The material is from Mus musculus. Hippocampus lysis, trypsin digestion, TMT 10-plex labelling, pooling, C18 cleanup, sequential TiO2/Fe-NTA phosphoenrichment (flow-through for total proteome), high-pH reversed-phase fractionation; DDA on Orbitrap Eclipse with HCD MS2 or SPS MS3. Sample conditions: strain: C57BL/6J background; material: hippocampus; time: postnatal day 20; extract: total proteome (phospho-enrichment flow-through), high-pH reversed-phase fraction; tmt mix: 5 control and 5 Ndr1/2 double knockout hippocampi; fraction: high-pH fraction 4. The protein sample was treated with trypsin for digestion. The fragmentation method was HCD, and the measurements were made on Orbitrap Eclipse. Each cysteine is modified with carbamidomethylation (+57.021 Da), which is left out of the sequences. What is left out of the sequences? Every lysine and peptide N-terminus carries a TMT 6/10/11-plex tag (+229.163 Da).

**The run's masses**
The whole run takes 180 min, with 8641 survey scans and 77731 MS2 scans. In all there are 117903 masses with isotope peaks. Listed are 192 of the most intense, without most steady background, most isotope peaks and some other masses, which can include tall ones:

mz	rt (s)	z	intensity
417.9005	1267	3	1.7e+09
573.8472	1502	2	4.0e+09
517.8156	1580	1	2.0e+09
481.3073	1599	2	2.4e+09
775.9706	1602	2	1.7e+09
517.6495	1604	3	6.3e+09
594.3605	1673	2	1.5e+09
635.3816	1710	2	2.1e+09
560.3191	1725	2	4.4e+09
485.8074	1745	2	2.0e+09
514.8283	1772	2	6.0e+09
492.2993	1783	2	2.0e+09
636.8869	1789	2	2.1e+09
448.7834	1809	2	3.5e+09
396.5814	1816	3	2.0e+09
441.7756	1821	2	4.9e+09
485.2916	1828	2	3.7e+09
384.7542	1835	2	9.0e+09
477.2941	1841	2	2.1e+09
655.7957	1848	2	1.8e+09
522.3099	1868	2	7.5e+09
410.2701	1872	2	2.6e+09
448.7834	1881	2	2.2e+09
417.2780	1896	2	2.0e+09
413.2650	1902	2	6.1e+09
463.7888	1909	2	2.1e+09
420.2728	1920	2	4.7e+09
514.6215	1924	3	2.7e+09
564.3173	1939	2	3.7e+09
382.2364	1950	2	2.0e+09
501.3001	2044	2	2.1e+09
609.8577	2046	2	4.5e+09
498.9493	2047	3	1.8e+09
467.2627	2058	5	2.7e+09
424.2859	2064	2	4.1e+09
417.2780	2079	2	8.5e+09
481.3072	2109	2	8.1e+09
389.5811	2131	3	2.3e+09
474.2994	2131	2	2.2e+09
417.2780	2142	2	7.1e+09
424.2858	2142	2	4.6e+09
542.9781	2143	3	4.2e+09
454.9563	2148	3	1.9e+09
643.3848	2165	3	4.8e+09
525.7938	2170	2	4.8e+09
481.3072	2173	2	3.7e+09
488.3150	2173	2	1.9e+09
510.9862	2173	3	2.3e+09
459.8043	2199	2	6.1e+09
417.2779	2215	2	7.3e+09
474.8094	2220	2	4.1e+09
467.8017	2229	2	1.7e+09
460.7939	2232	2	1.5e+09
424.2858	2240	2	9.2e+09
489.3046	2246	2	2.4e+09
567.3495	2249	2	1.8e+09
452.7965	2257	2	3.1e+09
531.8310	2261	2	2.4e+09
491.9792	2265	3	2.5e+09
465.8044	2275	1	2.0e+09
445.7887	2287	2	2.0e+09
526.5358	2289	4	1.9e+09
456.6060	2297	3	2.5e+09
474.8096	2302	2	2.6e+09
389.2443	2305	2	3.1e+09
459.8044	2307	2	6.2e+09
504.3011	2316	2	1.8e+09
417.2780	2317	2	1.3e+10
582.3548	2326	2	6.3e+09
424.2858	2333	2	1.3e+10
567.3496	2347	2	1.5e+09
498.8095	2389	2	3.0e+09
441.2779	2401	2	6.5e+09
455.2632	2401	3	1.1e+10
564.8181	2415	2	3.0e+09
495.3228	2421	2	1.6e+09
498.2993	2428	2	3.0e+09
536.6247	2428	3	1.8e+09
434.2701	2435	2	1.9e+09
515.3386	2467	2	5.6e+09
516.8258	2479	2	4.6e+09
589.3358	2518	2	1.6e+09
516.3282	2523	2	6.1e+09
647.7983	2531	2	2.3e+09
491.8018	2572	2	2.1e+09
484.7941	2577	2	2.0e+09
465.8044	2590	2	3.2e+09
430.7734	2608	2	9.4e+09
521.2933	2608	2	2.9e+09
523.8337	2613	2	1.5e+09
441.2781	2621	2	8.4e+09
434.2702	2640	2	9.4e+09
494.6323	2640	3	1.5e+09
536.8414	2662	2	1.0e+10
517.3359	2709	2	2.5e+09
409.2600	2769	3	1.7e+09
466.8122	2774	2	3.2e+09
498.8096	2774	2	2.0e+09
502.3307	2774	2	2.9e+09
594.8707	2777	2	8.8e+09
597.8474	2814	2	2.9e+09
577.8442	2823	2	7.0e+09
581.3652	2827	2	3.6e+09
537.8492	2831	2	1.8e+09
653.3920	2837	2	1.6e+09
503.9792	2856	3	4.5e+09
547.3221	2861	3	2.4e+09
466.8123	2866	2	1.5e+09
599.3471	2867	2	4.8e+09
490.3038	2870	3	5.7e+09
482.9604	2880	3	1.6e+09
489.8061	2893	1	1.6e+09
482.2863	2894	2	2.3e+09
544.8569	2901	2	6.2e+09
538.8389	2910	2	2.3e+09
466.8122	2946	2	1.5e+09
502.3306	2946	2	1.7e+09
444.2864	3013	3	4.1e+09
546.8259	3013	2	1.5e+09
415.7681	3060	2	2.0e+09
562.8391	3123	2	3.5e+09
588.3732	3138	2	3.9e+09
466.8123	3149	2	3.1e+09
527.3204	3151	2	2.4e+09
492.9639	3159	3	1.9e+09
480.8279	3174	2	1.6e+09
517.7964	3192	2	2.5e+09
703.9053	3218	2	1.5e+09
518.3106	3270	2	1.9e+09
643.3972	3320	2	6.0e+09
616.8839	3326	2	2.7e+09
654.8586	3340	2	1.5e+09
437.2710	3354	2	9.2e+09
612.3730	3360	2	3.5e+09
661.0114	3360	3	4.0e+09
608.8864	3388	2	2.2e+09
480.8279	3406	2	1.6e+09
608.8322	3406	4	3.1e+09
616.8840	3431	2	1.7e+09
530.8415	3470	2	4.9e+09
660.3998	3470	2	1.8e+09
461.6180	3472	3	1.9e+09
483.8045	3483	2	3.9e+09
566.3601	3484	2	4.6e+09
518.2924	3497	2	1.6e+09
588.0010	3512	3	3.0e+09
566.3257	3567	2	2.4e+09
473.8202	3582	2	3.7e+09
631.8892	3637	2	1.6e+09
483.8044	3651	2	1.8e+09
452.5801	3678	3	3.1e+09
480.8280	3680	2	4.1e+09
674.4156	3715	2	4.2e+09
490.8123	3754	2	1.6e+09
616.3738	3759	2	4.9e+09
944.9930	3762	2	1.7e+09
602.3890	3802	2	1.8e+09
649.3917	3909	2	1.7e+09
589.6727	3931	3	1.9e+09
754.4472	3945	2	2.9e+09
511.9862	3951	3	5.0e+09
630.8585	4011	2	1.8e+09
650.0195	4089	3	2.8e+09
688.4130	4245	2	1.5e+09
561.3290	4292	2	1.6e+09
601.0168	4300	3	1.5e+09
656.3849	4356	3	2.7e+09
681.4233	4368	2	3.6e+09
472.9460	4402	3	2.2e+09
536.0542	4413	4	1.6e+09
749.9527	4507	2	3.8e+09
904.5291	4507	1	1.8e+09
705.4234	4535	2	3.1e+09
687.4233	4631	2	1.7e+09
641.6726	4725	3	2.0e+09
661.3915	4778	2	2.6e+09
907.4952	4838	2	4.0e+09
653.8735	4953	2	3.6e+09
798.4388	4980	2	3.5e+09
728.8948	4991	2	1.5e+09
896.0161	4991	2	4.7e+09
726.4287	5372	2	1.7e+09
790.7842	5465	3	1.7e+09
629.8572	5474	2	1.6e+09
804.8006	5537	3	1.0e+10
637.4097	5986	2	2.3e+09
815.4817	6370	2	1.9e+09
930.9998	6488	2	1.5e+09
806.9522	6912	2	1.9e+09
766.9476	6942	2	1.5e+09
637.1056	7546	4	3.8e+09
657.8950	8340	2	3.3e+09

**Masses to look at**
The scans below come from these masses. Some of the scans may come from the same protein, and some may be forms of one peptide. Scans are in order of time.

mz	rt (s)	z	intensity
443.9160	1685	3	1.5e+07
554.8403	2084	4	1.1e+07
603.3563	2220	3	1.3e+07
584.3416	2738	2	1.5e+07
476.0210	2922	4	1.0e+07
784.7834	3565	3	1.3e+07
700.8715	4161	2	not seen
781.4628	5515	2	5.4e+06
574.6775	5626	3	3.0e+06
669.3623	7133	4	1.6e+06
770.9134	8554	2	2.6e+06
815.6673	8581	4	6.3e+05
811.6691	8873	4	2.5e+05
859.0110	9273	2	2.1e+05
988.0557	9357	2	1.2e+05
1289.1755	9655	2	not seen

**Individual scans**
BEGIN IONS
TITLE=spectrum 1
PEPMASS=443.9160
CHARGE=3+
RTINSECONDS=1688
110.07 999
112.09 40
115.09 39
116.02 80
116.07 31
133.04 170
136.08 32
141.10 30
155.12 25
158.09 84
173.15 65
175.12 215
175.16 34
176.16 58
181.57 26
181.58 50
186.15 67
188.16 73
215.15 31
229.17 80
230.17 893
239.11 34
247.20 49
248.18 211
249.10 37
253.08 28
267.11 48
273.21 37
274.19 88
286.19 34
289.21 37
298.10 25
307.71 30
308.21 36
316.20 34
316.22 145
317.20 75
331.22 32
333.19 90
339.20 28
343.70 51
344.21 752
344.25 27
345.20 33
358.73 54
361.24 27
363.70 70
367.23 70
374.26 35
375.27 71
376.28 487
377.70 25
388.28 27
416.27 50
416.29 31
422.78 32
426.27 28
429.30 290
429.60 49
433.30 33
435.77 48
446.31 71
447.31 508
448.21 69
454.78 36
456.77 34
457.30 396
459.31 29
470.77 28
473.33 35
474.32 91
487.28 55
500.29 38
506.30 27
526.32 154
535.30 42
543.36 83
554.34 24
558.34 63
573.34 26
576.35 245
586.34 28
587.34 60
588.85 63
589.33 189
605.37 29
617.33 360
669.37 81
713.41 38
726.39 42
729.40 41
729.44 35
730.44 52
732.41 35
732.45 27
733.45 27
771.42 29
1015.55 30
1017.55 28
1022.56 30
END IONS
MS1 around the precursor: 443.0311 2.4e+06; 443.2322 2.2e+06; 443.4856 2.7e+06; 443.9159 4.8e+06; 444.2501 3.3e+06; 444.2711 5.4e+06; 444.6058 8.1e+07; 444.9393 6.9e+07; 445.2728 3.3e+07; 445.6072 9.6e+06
Possible sequences: {"NICHEAK": "confident, 99%"}
Annotated peaks: 376.28 (y1 +K) | 447.31 (y2 +A) | 576.35 (y3 +E) | 713.41 (y4 +H) | 344.21 (b1 +N) | 457.30 (b2 +I) | 617.33 (b3 +C) | 377.70 (b4(2+) +H) | 558.34 (y3-18) | 316.22 (a1) | 429.30 (a2) | 589.33 (a3) | 239.11 (internal HE-28) | 249.10 (internal HE-18) | 267.11 (internal HE) | 298.10 (internal CH) | 110.07 (imm. H) | 133.04 (imm. C(cam)) | 230.17 (tag ion)

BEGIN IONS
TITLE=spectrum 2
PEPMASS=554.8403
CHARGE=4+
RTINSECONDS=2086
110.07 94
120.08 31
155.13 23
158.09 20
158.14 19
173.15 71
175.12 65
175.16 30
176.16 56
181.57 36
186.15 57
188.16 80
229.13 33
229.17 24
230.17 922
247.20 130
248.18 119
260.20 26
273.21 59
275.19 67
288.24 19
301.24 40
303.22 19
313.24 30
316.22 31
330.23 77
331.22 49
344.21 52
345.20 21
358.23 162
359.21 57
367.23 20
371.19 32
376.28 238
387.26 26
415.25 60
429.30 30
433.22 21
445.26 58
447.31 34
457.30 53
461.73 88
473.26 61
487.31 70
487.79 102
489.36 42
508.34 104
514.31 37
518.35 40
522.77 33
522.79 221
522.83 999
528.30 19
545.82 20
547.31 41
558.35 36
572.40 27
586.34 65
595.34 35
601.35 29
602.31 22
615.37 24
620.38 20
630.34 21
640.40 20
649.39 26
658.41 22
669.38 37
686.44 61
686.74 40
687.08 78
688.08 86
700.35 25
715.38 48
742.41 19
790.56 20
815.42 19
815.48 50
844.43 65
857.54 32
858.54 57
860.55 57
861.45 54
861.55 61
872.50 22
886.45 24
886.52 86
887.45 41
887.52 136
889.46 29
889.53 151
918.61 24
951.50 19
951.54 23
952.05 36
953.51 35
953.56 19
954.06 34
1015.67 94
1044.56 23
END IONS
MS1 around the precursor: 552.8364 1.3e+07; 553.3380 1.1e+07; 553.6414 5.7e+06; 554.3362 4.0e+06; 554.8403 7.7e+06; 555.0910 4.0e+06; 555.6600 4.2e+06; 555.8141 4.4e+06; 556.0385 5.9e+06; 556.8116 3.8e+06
Possible sequences: {"QVEEEKPGAGKK": "confident, 99%"}
Annotated peaks: 376.28 (y1 +K) | 790.56 (y3 +GK) | 918.61 (y5 +GA) | 1015.67 (y6 +P) | 508.34 (y6(2+)) | 620.38 (y11(3+)) | 358.23 (b1 +Q) | 457.30 (b2 +V) | 586.34 (b3 +E) | 715.38 (b4 +E) | 844.43 (b5 +E) | 601.35 (b6(2+) +K) | 742.41 (b10(2+)) | 669.38 (b8-18(2+)) | 330.23 (a1) | 429.30 (a2) | 558.35 (a3) | 230.17 (tag ion)

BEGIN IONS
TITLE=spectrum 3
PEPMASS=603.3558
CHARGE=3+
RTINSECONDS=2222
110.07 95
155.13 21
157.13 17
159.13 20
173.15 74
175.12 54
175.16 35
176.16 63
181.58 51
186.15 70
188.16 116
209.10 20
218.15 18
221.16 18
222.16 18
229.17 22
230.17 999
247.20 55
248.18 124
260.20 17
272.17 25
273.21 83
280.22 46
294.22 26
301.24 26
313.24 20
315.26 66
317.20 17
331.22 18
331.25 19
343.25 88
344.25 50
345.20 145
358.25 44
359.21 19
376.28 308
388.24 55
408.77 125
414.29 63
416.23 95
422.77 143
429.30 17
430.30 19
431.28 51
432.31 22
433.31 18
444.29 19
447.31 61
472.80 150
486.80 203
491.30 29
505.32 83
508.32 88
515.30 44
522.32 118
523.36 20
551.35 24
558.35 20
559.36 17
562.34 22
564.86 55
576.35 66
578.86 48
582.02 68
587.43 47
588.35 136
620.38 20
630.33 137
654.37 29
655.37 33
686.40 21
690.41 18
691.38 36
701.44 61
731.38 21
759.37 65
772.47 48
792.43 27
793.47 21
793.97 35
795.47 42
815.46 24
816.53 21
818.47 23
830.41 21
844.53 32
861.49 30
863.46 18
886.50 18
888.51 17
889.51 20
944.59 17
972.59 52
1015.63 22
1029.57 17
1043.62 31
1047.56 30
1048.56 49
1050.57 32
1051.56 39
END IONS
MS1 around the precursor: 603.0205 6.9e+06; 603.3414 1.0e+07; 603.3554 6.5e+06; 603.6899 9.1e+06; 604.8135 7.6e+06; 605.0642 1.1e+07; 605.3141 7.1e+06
Possible sequences: {"KQEQALM(+15.99)EK": "confident, 99%"}
Annotated peaks: 376.28 (y1 +K) | 505.32 (y2 +E) | 587.43 (b1 +K) | 294.22 (b1(2+)) | 358.25 (b2(2+) +Q) | 844.53 (b3 +E) | 422.77 (b3(2+)) | 972.59 (b4 +Q) | 486.80 (b4(2+)) | 1043.62 (b5 +A) | 522.32 (b5(2+)) | 578.86 (b6(2+) +L) | 588.35 (y3-64) | 701.44 (y4-64) | 772.47 (y5-64) | 818.47 (y5-18) | 1029.57 (y7-64) | 816.53 (a3) | 944.59 (a4) | 1015.63 (a5) | 582.02 (prec-64(3+)) | 230.17 (tag ion)

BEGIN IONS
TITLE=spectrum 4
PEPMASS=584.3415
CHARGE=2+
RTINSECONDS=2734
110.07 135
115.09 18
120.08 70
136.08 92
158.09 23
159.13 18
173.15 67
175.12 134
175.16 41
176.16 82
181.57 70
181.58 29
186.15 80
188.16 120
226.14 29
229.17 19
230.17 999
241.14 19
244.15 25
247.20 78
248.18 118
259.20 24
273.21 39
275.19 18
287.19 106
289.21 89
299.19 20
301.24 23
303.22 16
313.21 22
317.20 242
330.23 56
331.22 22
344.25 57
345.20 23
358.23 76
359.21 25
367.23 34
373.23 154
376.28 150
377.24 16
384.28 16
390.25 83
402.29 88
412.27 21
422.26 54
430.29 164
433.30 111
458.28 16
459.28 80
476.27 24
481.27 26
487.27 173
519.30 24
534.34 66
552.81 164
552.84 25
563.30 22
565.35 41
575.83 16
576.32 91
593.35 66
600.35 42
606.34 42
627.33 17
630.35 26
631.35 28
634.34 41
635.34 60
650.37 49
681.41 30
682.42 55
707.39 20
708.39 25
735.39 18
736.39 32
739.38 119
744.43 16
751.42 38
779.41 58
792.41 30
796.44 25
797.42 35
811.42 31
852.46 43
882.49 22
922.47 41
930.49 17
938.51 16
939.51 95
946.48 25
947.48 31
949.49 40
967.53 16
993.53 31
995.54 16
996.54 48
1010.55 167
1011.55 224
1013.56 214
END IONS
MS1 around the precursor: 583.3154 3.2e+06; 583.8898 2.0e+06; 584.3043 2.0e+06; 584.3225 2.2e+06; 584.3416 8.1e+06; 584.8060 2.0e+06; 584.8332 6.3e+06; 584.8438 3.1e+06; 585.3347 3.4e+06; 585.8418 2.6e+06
Possible sequences: {"GAEFTGK": "confident, 99%"}
Annotated peaks: 376.28 (y1 +K) | 433.30 (y2 +G) | 534.34 (y3 +T) | 681.41 (y4 +F) | 287.19 (b1 +G) | 358.23 (b2 +A) | 487.27 (b3 +E) | 634.34 (b4 +F) | 735.39 (b5 +T) | 792.41 (b6 +G) | 259.20 (a1) | 330.23 (a2) | 459.28 (a3) | 606.34 (a4) | 707.39 (a5) | 575.83 (prec-17(2+)) | 120.08 (imm. F) | 230.17 (tag ion)

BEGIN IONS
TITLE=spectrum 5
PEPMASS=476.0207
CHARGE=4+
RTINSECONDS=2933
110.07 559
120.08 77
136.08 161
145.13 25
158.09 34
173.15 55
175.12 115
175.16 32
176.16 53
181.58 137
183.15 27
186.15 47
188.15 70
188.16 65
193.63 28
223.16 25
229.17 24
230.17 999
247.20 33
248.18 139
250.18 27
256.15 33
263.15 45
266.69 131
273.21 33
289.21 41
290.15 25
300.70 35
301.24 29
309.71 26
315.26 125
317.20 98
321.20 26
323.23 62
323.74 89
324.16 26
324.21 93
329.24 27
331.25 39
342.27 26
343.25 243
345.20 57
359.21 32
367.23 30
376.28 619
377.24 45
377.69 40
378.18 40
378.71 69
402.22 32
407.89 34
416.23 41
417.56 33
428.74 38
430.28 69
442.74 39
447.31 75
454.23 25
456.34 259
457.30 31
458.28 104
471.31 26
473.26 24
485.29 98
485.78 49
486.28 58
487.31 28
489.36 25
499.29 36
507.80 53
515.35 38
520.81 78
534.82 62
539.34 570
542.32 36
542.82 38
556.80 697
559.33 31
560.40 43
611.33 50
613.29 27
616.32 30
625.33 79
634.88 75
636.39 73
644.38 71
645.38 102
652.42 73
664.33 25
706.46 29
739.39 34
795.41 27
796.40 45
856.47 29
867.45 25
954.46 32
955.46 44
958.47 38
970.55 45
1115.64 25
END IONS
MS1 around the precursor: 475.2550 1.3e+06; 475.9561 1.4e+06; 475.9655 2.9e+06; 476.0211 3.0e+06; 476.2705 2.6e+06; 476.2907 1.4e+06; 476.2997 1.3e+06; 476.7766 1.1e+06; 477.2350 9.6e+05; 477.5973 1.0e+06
Possible sequences: {"SPARDQLDHIYK": "confident, 99%"}
Annotated peaks: 376.28 (y1 +K) | 539.34 (y2 +Y) | 652.42 (y3 +I) | 317.20 (b1 +S) | 485.29 (b3 +PA) | 321.20 (b4(2+) +R) | 378.71 (b5(2+) +D) | 442.74 (b6(2+) +Q) | 499.29 (b7(2+) +L) | 556.80 (b8(2+) +D) | 625.33 (b9(2+) +H) | 739.39 (b5-17) | 867.45 (b6-17) | 616.32 (b9-18(2+)) | 289.21 (a1) | 457.30 (a3) | 110.07 (imm. H) | 136.08 (imm. Y) | 230.17 (tag ion)

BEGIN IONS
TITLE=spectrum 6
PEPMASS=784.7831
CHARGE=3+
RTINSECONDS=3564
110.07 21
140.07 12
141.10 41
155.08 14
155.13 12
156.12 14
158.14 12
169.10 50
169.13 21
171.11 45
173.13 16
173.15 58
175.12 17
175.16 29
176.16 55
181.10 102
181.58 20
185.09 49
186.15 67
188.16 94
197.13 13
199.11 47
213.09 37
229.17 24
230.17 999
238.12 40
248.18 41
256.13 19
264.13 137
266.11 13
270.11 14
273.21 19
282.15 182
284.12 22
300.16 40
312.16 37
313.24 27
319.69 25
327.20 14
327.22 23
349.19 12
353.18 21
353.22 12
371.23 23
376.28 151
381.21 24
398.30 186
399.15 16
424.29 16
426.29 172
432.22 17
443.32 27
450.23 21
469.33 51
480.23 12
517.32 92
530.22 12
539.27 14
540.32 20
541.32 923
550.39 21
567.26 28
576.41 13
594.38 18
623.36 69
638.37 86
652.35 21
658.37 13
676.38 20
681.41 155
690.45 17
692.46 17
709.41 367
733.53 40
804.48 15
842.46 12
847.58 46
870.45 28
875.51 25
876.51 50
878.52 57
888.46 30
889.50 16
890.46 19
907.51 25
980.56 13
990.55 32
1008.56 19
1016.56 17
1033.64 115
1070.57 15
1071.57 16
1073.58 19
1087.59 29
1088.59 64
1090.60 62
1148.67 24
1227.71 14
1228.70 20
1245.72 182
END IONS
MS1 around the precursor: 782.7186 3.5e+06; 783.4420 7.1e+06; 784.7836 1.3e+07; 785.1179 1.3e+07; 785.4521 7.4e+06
Possible sequences: {"PVDPAPTTVPDGENKK": "confident, 99%"}
Annotated peaks: 376.28 (y1 +K) | 733.53 (y2 +K) | 847.58 (y3 +N) | 424.29 (y3(2+)) | 1033.64 (y5 +GE) | 517.32 (y5(2+)) | 1148.67 (y6 +D) | 1245.72 (y7 +P) | 623.36 (y7(2+)) | 327.22 (b1 +P) | 426.29 (b2 +V) | 541.32 (b3 +D) | 638.37 (b4 +P) | 709.41 (b5 +A) | 907.51 (b7 +PT) | 1008.56 (b8 +T) | 1227.71 (y7-18) | 1228.70 (y7-17) | 889.50 (b7-18) | 990.55 (b8-18) | 398.30 (a2) | 681.41 (a5) | 980.56 (a8) | 141.10 (internal PA-28) | 169.10 (internal PA) | 169.13 (internal VP-28) | 171.11 (internal PT-28) | 181.10 (internal PT-18) | 185.09 (internal DP-28) | 197.13 (internal VP) | 199.11 (internal PT) | 213.09 (internal DP) | 270.11 (internal PDG) | 282.15 (internal PTT-18) | 284.12 (internal DPA) | 300.16 (internal PTT) | 312.16 (internal VDP) | 399.15 (internal PDGE) | 658.37 (internal GENK) | 870.45 (internal PDGENK) | 230.17 (tag ion)

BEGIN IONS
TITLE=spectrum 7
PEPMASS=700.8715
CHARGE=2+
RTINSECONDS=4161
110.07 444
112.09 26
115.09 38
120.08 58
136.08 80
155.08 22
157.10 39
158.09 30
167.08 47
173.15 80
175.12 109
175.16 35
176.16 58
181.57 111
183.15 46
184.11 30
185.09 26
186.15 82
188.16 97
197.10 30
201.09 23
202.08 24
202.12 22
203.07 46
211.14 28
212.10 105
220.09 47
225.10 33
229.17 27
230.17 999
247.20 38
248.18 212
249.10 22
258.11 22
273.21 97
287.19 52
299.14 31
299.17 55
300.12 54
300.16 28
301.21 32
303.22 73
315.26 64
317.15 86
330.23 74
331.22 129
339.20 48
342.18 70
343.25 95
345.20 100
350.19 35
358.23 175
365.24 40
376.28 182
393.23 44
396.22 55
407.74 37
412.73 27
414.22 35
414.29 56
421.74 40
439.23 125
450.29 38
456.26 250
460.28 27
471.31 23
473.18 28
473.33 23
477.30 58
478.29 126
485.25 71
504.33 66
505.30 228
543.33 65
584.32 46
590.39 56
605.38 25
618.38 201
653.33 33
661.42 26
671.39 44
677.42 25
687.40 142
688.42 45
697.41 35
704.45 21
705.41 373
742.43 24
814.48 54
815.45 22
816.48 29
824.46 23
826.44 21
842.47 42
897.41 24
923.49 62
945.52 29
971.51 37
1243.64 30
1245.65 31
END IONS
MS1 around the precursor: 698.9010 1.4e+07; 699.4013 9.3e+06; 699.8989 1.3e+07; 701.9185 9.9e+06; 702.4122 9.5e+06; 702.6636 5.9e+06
Possible sequences: {"QFISHELPNS": "confident, 99%"}
Annotated peaks: 220.09 (y2 +NS) | 317.15 (y3 +P) | 358.23 (b1 +Q) | 505.30 (b2 +F) | 618.38 (b3 +I) | 705.41 (b4 +S) | 842.47 (b5 +H) | 421.74 (b5(2+)) | 971.51 (b6 +E) | 202.08 (y2-18) | 203.07 (y2-17) | 299.14 (y3-18) | 300.12 (y3-17) | 687.40 (b4-18) | 824.46 (b5-18) | 412.73 (b5-18(2+)) | 330.23 (a1) | 477.30 (a2) | 590.39 (a3) | 677.42 (a4) | 814.48 (a5) | 110.07 (imm. H) | 120.08 (imm. F) | 230.17 (tag ion)

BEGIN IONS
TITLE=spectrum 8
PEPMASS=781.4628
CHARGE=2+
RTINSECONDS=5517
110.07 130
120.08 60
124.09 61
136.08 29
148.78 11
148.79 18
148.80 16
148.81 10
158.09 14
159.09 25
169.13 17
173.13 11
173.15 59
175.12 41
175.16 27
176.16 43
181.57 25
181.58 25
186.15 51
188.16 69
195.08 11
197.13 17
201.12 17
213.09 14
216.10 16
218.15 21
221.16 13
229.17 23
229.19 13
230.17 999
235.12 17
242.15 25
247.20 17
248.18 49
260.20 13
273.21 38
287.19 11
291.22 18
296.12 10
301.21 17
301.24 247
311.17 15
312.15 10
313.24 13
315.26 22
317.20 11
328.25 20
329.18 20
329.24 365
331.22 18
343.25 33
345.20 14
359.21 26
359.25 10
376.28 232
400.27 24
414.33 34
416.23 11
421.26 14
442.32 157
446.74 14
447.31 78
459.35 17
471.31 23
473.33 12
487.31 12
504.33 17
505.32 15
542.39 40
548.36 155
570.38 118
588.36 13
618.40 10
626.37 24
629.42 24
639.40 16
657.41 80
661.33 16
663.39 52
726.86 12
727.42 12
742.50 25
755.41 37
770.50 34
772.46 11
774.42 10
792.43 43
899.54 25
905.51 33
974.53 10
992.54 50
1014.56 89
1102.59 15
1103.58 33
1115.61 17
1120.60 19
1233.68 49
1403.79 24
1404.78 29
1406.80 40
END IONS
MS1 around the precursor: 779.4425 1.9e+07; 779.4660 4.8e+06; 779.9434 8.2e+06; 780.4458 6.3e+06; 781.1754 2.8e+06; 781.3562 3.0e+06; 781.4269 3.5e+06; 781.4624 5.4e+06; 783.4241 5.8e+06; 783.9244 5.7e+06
Possible sequences: {"VIQSLEDTAK": "confident, 99%"}
Annotated peaks: 376.28 (y1 +K) | 447.31 (y2 +A) | 548.36 (y3 +T) | 663.39 (y4 +D) | 792.43 (y5 +E) | 905.51 (y6 +L) | 992.54 (y7 +S) | 1120.60 (y8 +Q) | 1233.68 (y9 +I) | 329.24 (b1 +V) | 442.32 (b2 +I) | 570.38 (b3 +Q) | 657.41 (b4 +S) | 770.50 (b5 +L) | 899.54 (b6 +E) | 1014.56 (b7 +D) | 1115.61 (b8 +T) | 359.25 (y1-17) | 774.42 (y5-18) | 974.53 (y7-18) | 1102.59 (y8-18) | 1103.58 (y8-17) | 639.40 (b4-18) | 301.24 (a1) | 414.33 (a2) | 542.39 (a3) | 629.42 (a4) | 742.50 (a5) | 772.46 (prec-18(2+)) | 173.13 (internal SL-28) | 201.12 (internal SL) | 216.10 (internal QS) | 242.15 (internal IQ) | 311.17 (internal IQS-18) | 329.18 (internal IQS) | 230.17 (tag ion)

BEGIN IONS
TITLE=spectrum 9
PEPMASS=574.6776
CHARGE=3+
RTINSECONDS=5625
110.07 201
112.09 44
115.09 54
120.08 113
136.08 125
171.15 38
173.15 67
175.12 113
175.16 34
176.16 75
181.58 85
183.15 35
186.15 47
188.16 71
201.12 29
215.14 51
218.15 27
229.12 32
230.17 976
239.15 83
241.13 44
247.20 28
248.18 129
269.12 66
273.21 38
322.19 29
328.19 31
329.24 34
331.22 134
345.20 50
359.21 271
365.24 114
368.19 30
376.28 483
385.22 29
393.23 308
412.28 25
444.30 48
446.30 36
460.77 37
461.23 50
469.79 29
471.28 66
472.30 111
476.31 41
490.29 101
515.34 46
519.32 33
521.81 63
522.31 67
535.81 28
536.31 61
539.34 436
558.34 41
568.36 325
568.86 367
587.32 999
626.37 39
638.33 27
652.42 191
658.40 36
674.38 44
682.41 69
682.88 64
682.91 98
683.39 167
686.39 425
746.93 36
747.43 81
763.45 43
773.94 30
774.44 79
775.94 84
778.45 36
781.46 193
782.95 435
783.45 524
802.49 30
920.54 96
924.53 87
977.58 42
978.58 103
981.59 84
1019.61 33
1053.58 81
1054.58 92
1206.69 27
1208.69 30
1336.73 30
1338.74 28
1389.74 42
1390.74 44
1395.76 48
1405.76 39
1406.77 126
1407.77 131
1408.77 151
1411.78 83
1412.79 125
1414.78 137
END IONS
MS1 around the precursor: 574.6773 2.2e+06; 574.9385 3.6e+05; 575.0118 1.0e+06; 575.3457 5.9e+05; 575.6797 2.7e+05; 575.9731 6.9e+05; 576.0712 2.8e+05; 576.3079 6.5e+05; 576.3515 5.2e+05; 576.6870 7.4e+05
Possible sequences: {"ELDVVREIYK": "confident, 99%"}
Annotated peaks: 376.28 (y1 +K) | 539.34 (y2 +Y) | 652.42 (y3 +I) | 781.46 (y4 +E) | 568.36 (y7(2+) +VVR) | 682.41 (y9(2+) +LD) | 359.21 (b1 +E) | 472.30 (b2 +L) | 587.32 (b3 +D) | 686.39 (b4 +V) | 471.28 (b6(2+) +VR) | 535.81 (b7(2+) +E) | 522.31 (y2-17) | 763.45 (y4-18) | 920.54 (y5-17) | 460.77 (y5-17(2+)) | 1019.61 (y6-17) | 924.53 (b6-17) | 1053.58 (b7-17) | 331.22 (a1) | 444.30 (a2) | 658.40 (a4) | 328.19 (internal LDV) | 385.22 (internal VRE) | 112.09 (imm. R-17) | 136.08 (imm. Y) | 230.17 (tag ion) | 568.86 (y7(2+) isotope) | 682.91 (y9(2+) isotope) | 1054.58 (b7-17 isotope)

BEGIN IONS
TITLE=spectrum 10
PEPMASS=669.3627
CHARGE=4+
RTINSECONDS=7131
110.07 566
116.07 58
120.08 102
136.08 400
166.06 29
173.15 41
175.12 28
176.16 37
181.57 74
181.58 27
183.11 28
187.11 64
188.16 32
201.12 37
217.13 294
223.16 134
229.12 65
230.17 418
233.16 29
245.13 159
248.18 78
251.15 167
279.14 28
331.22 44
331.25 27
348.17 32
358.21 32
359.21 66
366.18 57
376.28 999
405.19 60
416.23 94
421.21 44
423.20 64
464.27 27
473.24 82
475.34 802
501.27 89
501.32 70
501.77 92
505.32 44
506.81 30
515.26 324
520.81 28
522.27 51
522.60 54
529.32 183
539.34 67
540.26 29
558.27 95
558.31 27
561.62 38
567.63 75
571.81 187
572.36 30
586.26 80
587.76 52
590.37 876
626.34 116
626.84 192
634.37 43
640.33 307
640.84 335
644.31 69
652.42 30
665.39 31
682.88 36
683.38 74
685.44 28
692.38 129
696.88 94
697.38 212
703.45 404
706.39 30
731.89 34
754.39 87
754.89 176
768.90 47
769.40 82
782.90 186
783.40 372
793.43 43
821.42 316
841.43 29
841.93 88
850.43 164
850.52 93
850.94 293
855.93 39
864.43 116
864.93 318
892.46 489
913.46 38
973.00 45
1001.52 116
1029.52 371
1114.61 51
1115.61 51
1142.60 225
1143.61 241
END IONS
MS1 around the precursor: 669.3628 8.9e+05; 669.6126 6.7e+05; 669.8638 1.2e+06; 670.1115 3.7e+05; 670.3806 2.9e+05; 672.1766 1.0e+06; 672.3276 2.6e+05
Possible sequences: {"EGIYEAHIHLN(+0.98)GYPFLDVK": "confident, 98%"}
Annotated peaks: 376.28 (y1 +K) | 475.34 (y2 +V) | 590.37 (y3 +D) | 703.45 (y4 +L) | 850.52 (y5 +F) | 359.21 (b1 +E) | 416.23 (b2 +G) | 529.32 (b3 +I) | 692.38 (b4 +Y) | 821.42 (b5 +E) | 892.46 (b6 +A) | 1029.52 (b7 +H) | 515.26 (b7(2+)) | 1142.60 (b8 +I) | 571.81 (b8(2+)) | 640.33 (b9(2+) +H) | 696.88 (b10(2+) +L) | 754.39 (b11(2+) +N(+0.98)) | 782.90 (b12(2+) +G) | 522.27 (b12(3+)) | 864.43 (b13(2+) +Y) | 572.36 (y3-18) | 685.44 (y4-18) | 331.22 (a1) | 501.32 (a3) | 793.43 (a5) | 1001.52 (a7) | 1114.61 (a8) | 201.12 (internal LN(+0.98)-28) | 217.13 (internal PF-28) | 223.16 (internal HI-28) | 229.12 (internal LN(+0.98)) | 245.13 (internal PF) | 251.15 (internal HI) | 358.21 (internal PFL) | 366.18 (internal HLN(+0.98)) | 423.20 (internal HLN(+0.98)G) | 473.24 (internal PFLD) | 110.07 (imm. H) | 120.08 (imm. F) | 136.08 (imm. Y) | 230.17 (tag ion) | 522.60 (b12(3+) isotope) | 640.84 (b9(2+) isotope) | 1115.61 (a8 isotope) | 1143.61 (b8 isotope)

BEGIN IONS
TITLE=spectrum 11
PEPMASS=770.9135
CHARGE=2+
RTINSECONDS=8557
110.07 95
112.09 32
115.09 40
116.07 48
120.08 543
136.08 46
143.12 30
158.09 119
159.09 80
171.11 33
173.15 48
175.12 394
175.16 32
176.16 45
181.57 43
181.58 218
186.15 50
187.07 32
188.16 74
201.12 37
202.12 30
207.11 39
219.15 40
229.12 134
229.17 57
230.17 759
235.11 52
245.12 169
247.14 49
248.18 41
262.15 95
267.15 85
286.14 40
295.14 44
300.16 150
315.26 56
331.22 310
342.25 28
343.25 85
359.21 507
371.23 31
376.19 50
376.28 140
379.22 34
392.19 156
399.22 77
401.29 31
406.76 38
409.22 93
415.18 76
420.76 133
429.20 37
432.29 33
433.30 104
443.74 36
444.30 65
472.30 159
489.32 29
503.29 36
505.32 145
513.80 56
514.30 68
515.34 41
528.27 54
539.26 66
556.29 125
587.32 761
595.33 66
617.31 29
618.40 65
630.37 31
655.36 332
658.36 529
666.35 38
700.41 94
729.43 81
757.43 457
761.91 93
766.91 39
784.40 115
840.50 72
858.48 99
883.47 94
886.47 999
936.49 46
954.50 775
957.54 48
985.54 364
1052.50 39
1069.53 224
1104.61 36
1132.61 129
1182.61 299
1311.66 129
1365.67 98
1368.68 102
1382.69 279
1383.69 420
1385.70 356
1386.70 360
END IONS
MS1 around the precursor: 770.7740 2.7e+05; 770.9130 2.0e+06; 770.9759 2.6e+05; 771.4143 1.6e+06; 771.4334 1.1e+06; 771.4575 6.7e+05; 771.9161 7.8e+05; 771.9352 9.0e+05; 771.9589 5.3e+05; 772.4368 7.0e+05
Possible sequences: {"ELDAVEVFFSR": "confident, 99%"}
Annotated peaks: 175.12 (y1 +R) | 262.15 (y2 +S) | 409.22 (y3 +F) | 556.29 (y4 +F) | 655.36 (y5 +V) | 784.40 (y6 +E) | 883.47 (y7 +V) | 954.50 (y8 +A) | 1069.53 (y9 +D) | 1182.61 (y10 +L) | 359.21 (b1 +E) | 472.30 (b2 +L) | 587.32 (b3 +D) | 658.36 (b4 +A) | 757.43 (b5 +V) | 886.47 (b6 +E) | 985.54 (b7 +V) | 1132.61 (b8 +F) | 158.09 (y1-17) | 245.12 (y2-17) | 392.19 (y3-17) | 539.26 (y4-17) | 936.49 (y8-18) | 1052.50 (y9-17) | 331.22 (a1) | 444.30 (a2) | 630.37 (a4) | 729.43 (a5) | 858.48 (a6) | 957.54 (a7) | 1104.61 (a8) | 761.91 (prec-18(2+)) | 143.12 (internal AV-28) | 171.11 (internal AV) | 187.07 (internal DA) | 201.12 (internal LD-28) | 207.11 (internal FS-28) | 219.15 (internal VF-28) | 229.12 (internal LD) | 235.11 (internal FS) | 247.14 (internal VF) | 267.15 (internal FF-28) | 286.14 (internal DAV) | 295.14 (internal FF) | 300.16 (internal LDA) | 376.19 (internal EVF) | 399.22 (internal LDAV) | 415.18 (internal DAVE) | 112.09 (imm. R-17) | 120.08 (imm. F) | 230.17 (tag ion)

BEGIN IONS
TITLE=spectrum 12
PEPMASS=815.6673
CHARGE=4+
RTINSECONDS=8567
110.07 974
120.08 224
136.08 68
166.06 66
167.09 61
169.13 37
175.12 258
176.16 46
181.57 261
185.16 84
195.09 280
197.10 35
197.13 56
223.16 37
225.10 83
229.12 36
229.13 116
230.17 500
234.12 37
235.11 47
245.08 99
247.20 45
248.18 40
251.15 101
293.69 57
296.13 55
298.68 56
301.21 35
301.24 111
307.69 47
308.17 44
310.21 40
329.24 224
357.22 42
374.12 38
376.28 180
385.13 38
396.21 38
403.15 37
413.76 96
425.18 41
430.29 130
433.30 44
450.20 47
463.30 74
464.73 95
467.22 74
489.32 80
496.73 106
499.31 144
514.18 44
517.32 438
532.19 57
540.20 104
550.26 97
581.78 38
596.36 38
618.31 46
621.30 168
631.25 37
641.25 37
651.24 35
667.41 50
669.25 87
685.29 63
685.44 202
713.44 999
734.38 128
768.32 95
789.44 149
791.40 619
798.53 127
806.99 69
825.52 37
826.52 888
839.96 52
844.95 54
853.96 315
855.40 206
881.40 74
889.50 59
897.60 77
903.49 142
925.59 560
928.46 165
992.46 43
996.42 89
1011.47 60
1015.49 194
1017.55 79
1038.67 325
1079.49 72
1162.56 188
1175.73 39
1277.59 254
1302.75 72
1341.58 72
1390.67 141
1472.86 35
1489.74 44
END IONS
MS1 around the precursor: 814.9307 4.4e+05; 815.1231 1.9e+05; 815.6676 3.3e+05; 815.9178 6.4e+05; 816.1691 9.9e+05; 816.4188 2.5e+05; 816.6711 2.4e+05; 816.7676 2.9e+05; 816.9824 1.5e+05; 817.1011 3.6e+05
Possible sequences: {"VTSPVLVIHGTEDEVIDFSHGLAM(+15.99)YER": "confident, 99%"}
Annotated peaks: 175.12 (y1 +R) | 467.22 (y3 +YE) | 685.29 (y5 +AM(+15.99)) | 855.40 (y7 +GL) | 992.46 (y8 +H) | 496.73 (y8(2+)) | 1079.49 (y9 +S) | 1341.58 (y11 +DF) | 329.24 (b1 +V) | 430.29 (b2 +T) | 517.32 (b3 +S) | 713.44 (b5 +PV) | 826.52 (b6 +L) | 925.59 (b7 +V) | 1038.67 (b8 +I) | 1175.73 (b9 +H) | 667.41 (b11(2+) +GT) | 789.44 (b13(2+) +ED) | 853.96 (b14(2+) +E) | 903.49 (b15(2+) +V) | 1017.55 (b17(2+) +ID) | 450.20 (y3-17) | 550.26 (y4-64) | 621.30 (y5-64) | 734.38 (y6-64) | 791.40 (y7-64) | 928.46 (y8-64) | 464.73 (y8-64(2+)) | 1015.49 (y9-64) | 1162.56 (y10-64) | 1277.59 (y11-64) | 1390.67 (y12-64) | 1489.74 (y13-64) | 499.31 (b3-18) | 596.36 (b4-18) | 844.95 (b14-18(2+)) | 301.24 (a1) | 489.32 (a3) | 685.44 (a5) | 798.53 (a6) | 897.60 (a7) | 167.09 (internal HG-28) | 169.13 (internal PV-28) | 195.09 (internal HG) | 197.10 (internal SH-28) | 197.13 (internal PV) | 223.16 (internal IH-28) | 225.10 (internal SH) | 229.12 (internal EV) | 235.11 (internal FS) | 245.08 (internal ED) | 251.15 (internal IH) | 296.13 (internal HGT) | 308.17 (internal IHG) | 310.21 (internal PVL) | 374.12 (internal EDE) | 403.15 (internal GTED) | 425.18 (internal HGTE) | 463.30 (internal LVIH) | 110.07 (imm. H) | 120.08 (imm. F) | 136.08 (imm. Y) | 230.17 (tag ion)

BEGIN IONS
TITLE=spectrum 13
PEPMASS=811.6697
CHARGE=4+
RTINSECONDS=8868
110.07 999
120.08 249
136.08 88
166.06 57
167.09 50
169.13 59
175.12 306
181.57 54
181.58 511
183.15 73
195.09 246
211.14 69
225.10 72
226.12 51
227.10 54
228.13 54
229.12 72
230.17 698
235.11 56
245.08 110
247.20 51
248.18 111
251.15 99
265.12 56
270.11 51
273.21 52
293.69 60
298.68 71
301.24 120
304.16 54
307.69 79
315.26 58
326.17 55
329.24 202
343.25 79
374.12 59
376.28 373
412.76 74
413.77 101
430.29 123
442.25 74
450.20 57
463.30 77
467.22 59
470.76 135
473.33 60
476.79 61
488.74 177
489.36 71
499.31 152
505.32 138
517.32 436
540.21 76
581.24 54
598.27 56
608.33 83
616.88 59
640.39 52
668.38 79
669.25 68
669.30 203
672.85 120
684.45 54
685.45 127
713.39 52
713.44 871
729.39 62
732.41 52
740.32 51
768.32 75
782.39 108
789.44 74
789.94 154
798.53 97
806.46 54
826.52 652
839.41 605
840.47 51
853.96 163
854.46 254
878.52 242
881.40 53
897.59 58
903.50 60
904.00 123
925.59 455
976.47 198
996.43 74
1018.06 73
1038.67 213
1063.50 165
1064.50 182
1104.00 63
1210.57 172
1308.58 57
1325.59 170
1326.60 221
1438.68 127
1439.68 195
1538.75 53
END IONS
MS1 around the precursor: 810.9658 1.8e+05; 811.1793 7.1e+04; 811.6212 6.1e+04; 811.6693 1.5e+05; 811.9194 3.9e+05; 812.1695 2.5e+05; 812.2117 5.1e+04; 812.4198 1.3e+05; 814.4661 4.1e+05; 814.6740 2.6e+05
Compared with scan 12, the neutral mass is about 15.99 Da lighter. The peaks in common include scan 12's b6, b7, b8, b13(2+), b14(2+), b15(2+), y1 and y3. Moved by the same mass, divided by the ion's charge: scan 12's y5 to 669.30, y7 to 839.41, y8 to 976.47, y8(2+) to 488.74, y9 to 1063.50.
Possible sequences: {"VTSPVLVIHGTEDEVIDFSHGLAMYER": "confident, 99%"}
Annotated peaks: 175.12 (y1 +R) | 304.16 (y2 +E) | 467.22 (y3 +Y) | 598.27 (y4 +M) | 669.30 (y5 +A) | 782.39 (y6 +L) | 839.41 (y7 +G) | 976.47 (y8 +H) | 488.74 (y8(2+)) | 1063.50 (y9 +S) | 1210.57 (y10 +F) | 1325.59 (y11 +D) | 1438.68 (y12 +I) | 329.24 (b1 +V) | 430.29 (b2 +T) | 517.32 (b3 +S) | 713.44 (b5 +PV) | 826.52 (b6 +L) | 925.59 (b7 +V) | 1038.67 (b8 +I) | 616.88 (b10(2+) +HG) | 789.44 (b13(2+) +TED) | 853.96 (b14(2+) +E) | 903.50 (b15(2+) +V) | 450.20 (y3-17) | 581.24 (y4-17) | 1308.58 (y11-17) | 499.31 (b3-18) | 301.24 (a1) | 685.45 (a5) | 798.53 (a6) | 897.59 (a7) | 167.09 (internal HG-28) | 195.09 (internal HG) | 225.10 (internal SH) | 229.12 (internal EV) | 235.11 (internal FS) | 245.08 (internal ED) | 251.15 (internal IH) | 374.12 (internal EDE) | 463.30 (internal LVIH) | 110.07 (imm. H) | 120.08 (imm. F) | 136.08 (imm. Y) | 230.17 (tag ion) | 854.46 (b14(2+) isotope) | 904.00 (b15(2+) isotope) | 1064.50 (y9 isotope) | 1326.60 (y11 isotope) | 1439.68 (y12 isotope)

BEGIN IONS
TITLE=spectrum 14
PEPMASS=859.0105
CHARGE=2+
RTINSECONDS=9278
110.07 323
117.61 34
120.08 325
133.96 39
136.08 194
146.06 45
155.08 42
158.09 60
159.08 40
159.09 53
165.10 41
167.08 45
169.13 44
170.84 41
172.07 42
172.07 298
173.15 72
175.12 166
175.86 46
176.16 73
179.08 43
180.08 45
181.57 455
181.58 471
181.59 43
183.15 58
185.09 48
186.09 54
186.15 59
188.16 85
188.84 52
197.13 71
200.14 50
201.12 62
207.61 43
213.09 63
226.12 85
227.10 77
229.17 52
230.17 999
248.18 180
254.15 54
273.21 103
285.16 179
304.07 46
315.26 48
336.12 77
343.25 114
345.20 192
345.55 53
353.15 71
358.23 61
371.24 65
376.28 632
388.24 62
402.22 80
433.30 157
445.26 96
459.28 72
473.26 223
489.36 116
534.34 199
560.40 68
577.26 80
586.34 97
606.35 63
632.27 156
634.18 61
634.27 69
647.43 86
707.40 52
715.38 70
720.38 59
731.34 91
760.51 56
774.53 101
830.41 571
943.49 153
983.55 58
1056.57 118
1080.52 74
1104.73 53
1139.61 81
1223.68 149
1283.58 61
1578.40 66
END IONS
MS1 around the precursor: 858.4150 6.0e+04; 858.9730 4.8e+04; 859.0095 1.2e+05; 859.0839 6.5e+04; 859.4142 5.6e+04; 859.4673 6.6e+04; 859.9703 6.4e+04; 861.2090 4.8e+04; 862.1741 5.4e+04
Possible sequences: {"DGAIEDIITALK": "confident, 99%"}
Annotated peaks: 376.28 (y1 +K) | 489.36 (y2 +L) | 560.40 (y3 +A) | 774.53 (y5 +IT) | 345.20 (b1 +D) | 402.22 (b2 +G) | 473.26 (b3 +A) | 586.34 (b4 +I) | 715.38 (b5 +E) | 830.41 (b6 +D) | 943.49 (b7 +I) | 1056.57 (b8 +I) | 1139.61 (b9-18) | 445.26 (a3) | 230.17 (tag ion)

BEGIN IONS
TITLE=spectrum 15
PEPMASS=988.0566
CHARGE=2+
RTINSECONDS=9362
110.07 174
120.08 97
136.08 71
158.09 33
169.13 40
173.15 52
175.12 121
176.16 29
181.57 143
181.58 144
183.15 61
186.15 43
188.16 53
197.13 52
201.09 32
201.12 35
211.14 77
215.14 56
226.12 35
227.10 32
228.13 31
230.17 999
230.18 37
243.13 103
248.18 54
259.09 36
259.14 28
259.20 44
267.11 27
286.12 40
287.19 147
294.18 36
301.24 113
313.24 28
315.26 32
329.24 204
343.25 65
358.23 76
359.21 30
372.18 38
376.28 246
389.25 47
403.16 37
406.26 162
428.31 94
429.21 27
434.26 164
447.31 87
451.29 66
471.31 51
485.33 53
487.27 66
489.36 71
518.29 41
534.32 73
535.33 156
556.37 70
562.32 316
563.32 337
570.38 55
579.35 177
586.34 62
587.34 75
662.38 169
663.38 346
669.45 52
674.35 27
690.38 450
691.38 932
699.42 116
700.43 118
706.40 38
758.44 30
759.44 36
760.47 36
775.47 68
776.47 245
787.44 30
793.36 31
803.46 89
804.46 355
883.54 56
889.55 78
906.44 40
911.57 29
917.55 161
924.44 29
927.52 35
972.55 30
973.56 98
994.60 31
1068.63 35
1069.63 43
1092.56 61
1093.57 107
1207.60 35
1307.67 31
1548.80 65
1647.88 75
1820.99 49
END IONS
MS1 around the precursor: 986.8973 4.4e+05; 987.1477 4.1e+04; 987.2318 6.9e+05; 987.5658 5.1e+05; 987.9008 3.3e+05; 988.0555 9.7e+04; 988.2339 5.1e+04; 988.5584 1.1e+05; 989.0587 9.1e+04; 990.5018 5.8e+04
Possible sequences: {"VVGALVDQGIFEELTR": "fairly confident, 90%"}
Annotated peaks: 175.12 (y1 +R) | 389.25 (y3 +LT) | 518.29 (y4 +E) | 1092.56 (y9) | 1207.60 (y10 +D) | 329.24 (b1 +V) | 428.31 (b2 +V) | 485.33 (b3 +G) | 556.37 (b4 +A) | 669.45 (b5 +L) | 883.54 (b7 +VD) | 1068.63 (b9 +QG) | 158.09 (y1-17) | 259.14 (y2-17) | 301.24 (a1) | 120.08 (imm. F) | 230.17 (tag ion) | 1069.63 (b9 isotope)

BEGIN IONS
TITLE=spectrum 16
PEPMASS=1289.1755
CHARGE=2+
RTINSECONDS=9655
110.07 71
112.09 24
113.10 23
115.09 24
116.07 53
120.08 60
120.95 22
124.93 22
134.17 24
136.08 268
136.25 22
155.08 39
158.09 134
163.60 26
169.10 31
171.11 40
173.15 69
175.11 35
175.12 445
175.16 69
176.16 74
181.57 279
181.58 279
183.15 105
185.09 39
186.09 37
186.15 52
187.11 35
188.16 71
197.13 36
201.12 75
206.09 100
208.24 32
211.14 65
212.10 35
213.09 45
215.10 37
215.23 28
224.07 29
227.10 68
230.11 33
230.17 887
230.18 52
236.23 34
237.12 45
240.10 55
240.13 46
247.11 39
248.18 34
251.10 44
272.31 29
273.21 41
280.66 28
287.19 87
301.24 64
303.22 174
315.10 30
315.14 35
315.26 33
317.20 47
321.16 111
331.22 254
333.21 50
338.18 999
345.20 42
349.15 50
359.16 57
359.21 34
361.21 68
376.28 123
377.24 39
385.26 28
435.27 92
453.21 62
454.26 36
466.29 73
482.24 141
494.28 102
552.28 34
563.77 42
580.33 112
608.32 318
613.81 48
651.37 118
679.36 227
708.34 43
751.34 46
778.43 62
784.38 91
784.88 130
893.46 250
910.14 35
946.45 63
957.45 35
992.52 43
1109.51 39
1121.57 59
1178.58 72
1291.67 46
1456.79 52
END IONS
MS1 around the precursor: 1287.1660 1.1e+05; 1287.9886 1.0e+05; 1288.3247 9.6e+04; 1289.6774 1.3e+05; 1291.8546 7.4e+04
Possible sequences: {"TYNAVDVEGLYTLGTVVVDYR at M+1": "confident, 99%"}
Annotated peaks: 175.12 (y1 +R) | 338.18 (y2 +Y) | 453.21 (y3 +D) | 552.28 (y4 +V) | 331.22 (b1 +T) | 494.28 (b2 +Y) | 608.32 (b3 +N) | 679.36 (b4 +A) | 778.43 (b5 +V) | 893.46 (b6 +D) | 992.52 (b7 +V) | 1121.57 (b8 +E) | 1178.58 (b9 +G) | 1291.67 (b10 +L) | 158.09 (y1-17) | 321.16 (y2-17) | 303.22 (a1) | 466.29 (a2) | 580.33 (a3) | 651.37 (a4) | 171.11 (internal AV) | 186.09 (internal NA) | 187.11 (internal VD-28) | 201.12 (internal TV) | 215.10 (internal VD) | 349.15 (internal YNA) | 112.09 (imm. R-17) | 136.08 (imm. Y) | 230.17 (tag ion)

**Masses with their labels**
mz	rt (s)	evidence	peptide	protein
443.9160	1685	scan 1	NICHEAK	Cluh
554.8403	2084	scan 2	QVEEEKPGAGKK	Spart
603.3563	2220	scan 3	KQEQALM(+15.99)EK	Fmnl2
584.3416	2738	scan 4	GAEFTGK	Spart
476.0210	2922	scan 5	SPARDQLDHIYK	Cluh
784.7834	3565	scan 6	PVDPAPTTVPDGENKK	Tmx2
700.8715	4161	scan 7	QFISHELPNS	Abhd17c
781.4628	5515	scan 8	VIQSLEDTAK	Tbc1d9b
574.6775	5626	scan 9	ELDVVREIYK	Fmnl2
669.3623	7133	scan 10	EGIYEAHIHLN(+0.98)GYPFLDVK	Clcn4
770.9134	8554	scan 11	ELDAVEVFFSR	Abhd17c
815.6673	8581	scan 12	VTSPVLVIHGTEDEVIDFSHGLAM(+15.99)YER	Abhd17c
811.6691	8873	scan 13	VTSPVLVIHGTEDEVIDFSHGLAMYER	Abhd17c
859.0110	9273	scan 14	DGAIEDIITALK	Fmnl2
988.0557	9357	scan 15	VVGALVDQGIFEELTR	Tbc1d9b
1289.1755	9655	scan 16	TYNAVDVEGLYTLGTVVVDYR at M+1	Cluh

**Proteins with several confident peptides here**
- Scans 1, 5 and 16: 3 peptides of Clustered mitochondria protein homolog (Cluh, Q5SW19). These scans cover residues 458-478, 801-812 and 899-905 of its 1315 residues.
- Scans 2 and 4: 2 peptides of Spartin (Spart, Q8R1X6). These scans cover residues 445-451 and 658-669 of its 671 residues.
- Scans 3, 9 and 14: 3 peptides of Formin-like protein 2 (Fmnl2, A2APV2). These scans cover residues 433-442, 992-1000 and 1047-1058 of its 1086 residues.
- Scans 7, 11, 12 and 13: 3 peptides of Alpha/beta hydrolase domain-containing protein 17C (Abhd17c, Q8VCV1). These scans cover residues 94-104, 255-281 and 311-320 of its 320 residues.
- Scans 8 and 15: 2 peptides of TBC1 domain family member 9B (Tbc1d9b, Q5SVR0). These scans cover residues 633-648 and 794-803 of its 1263 residues.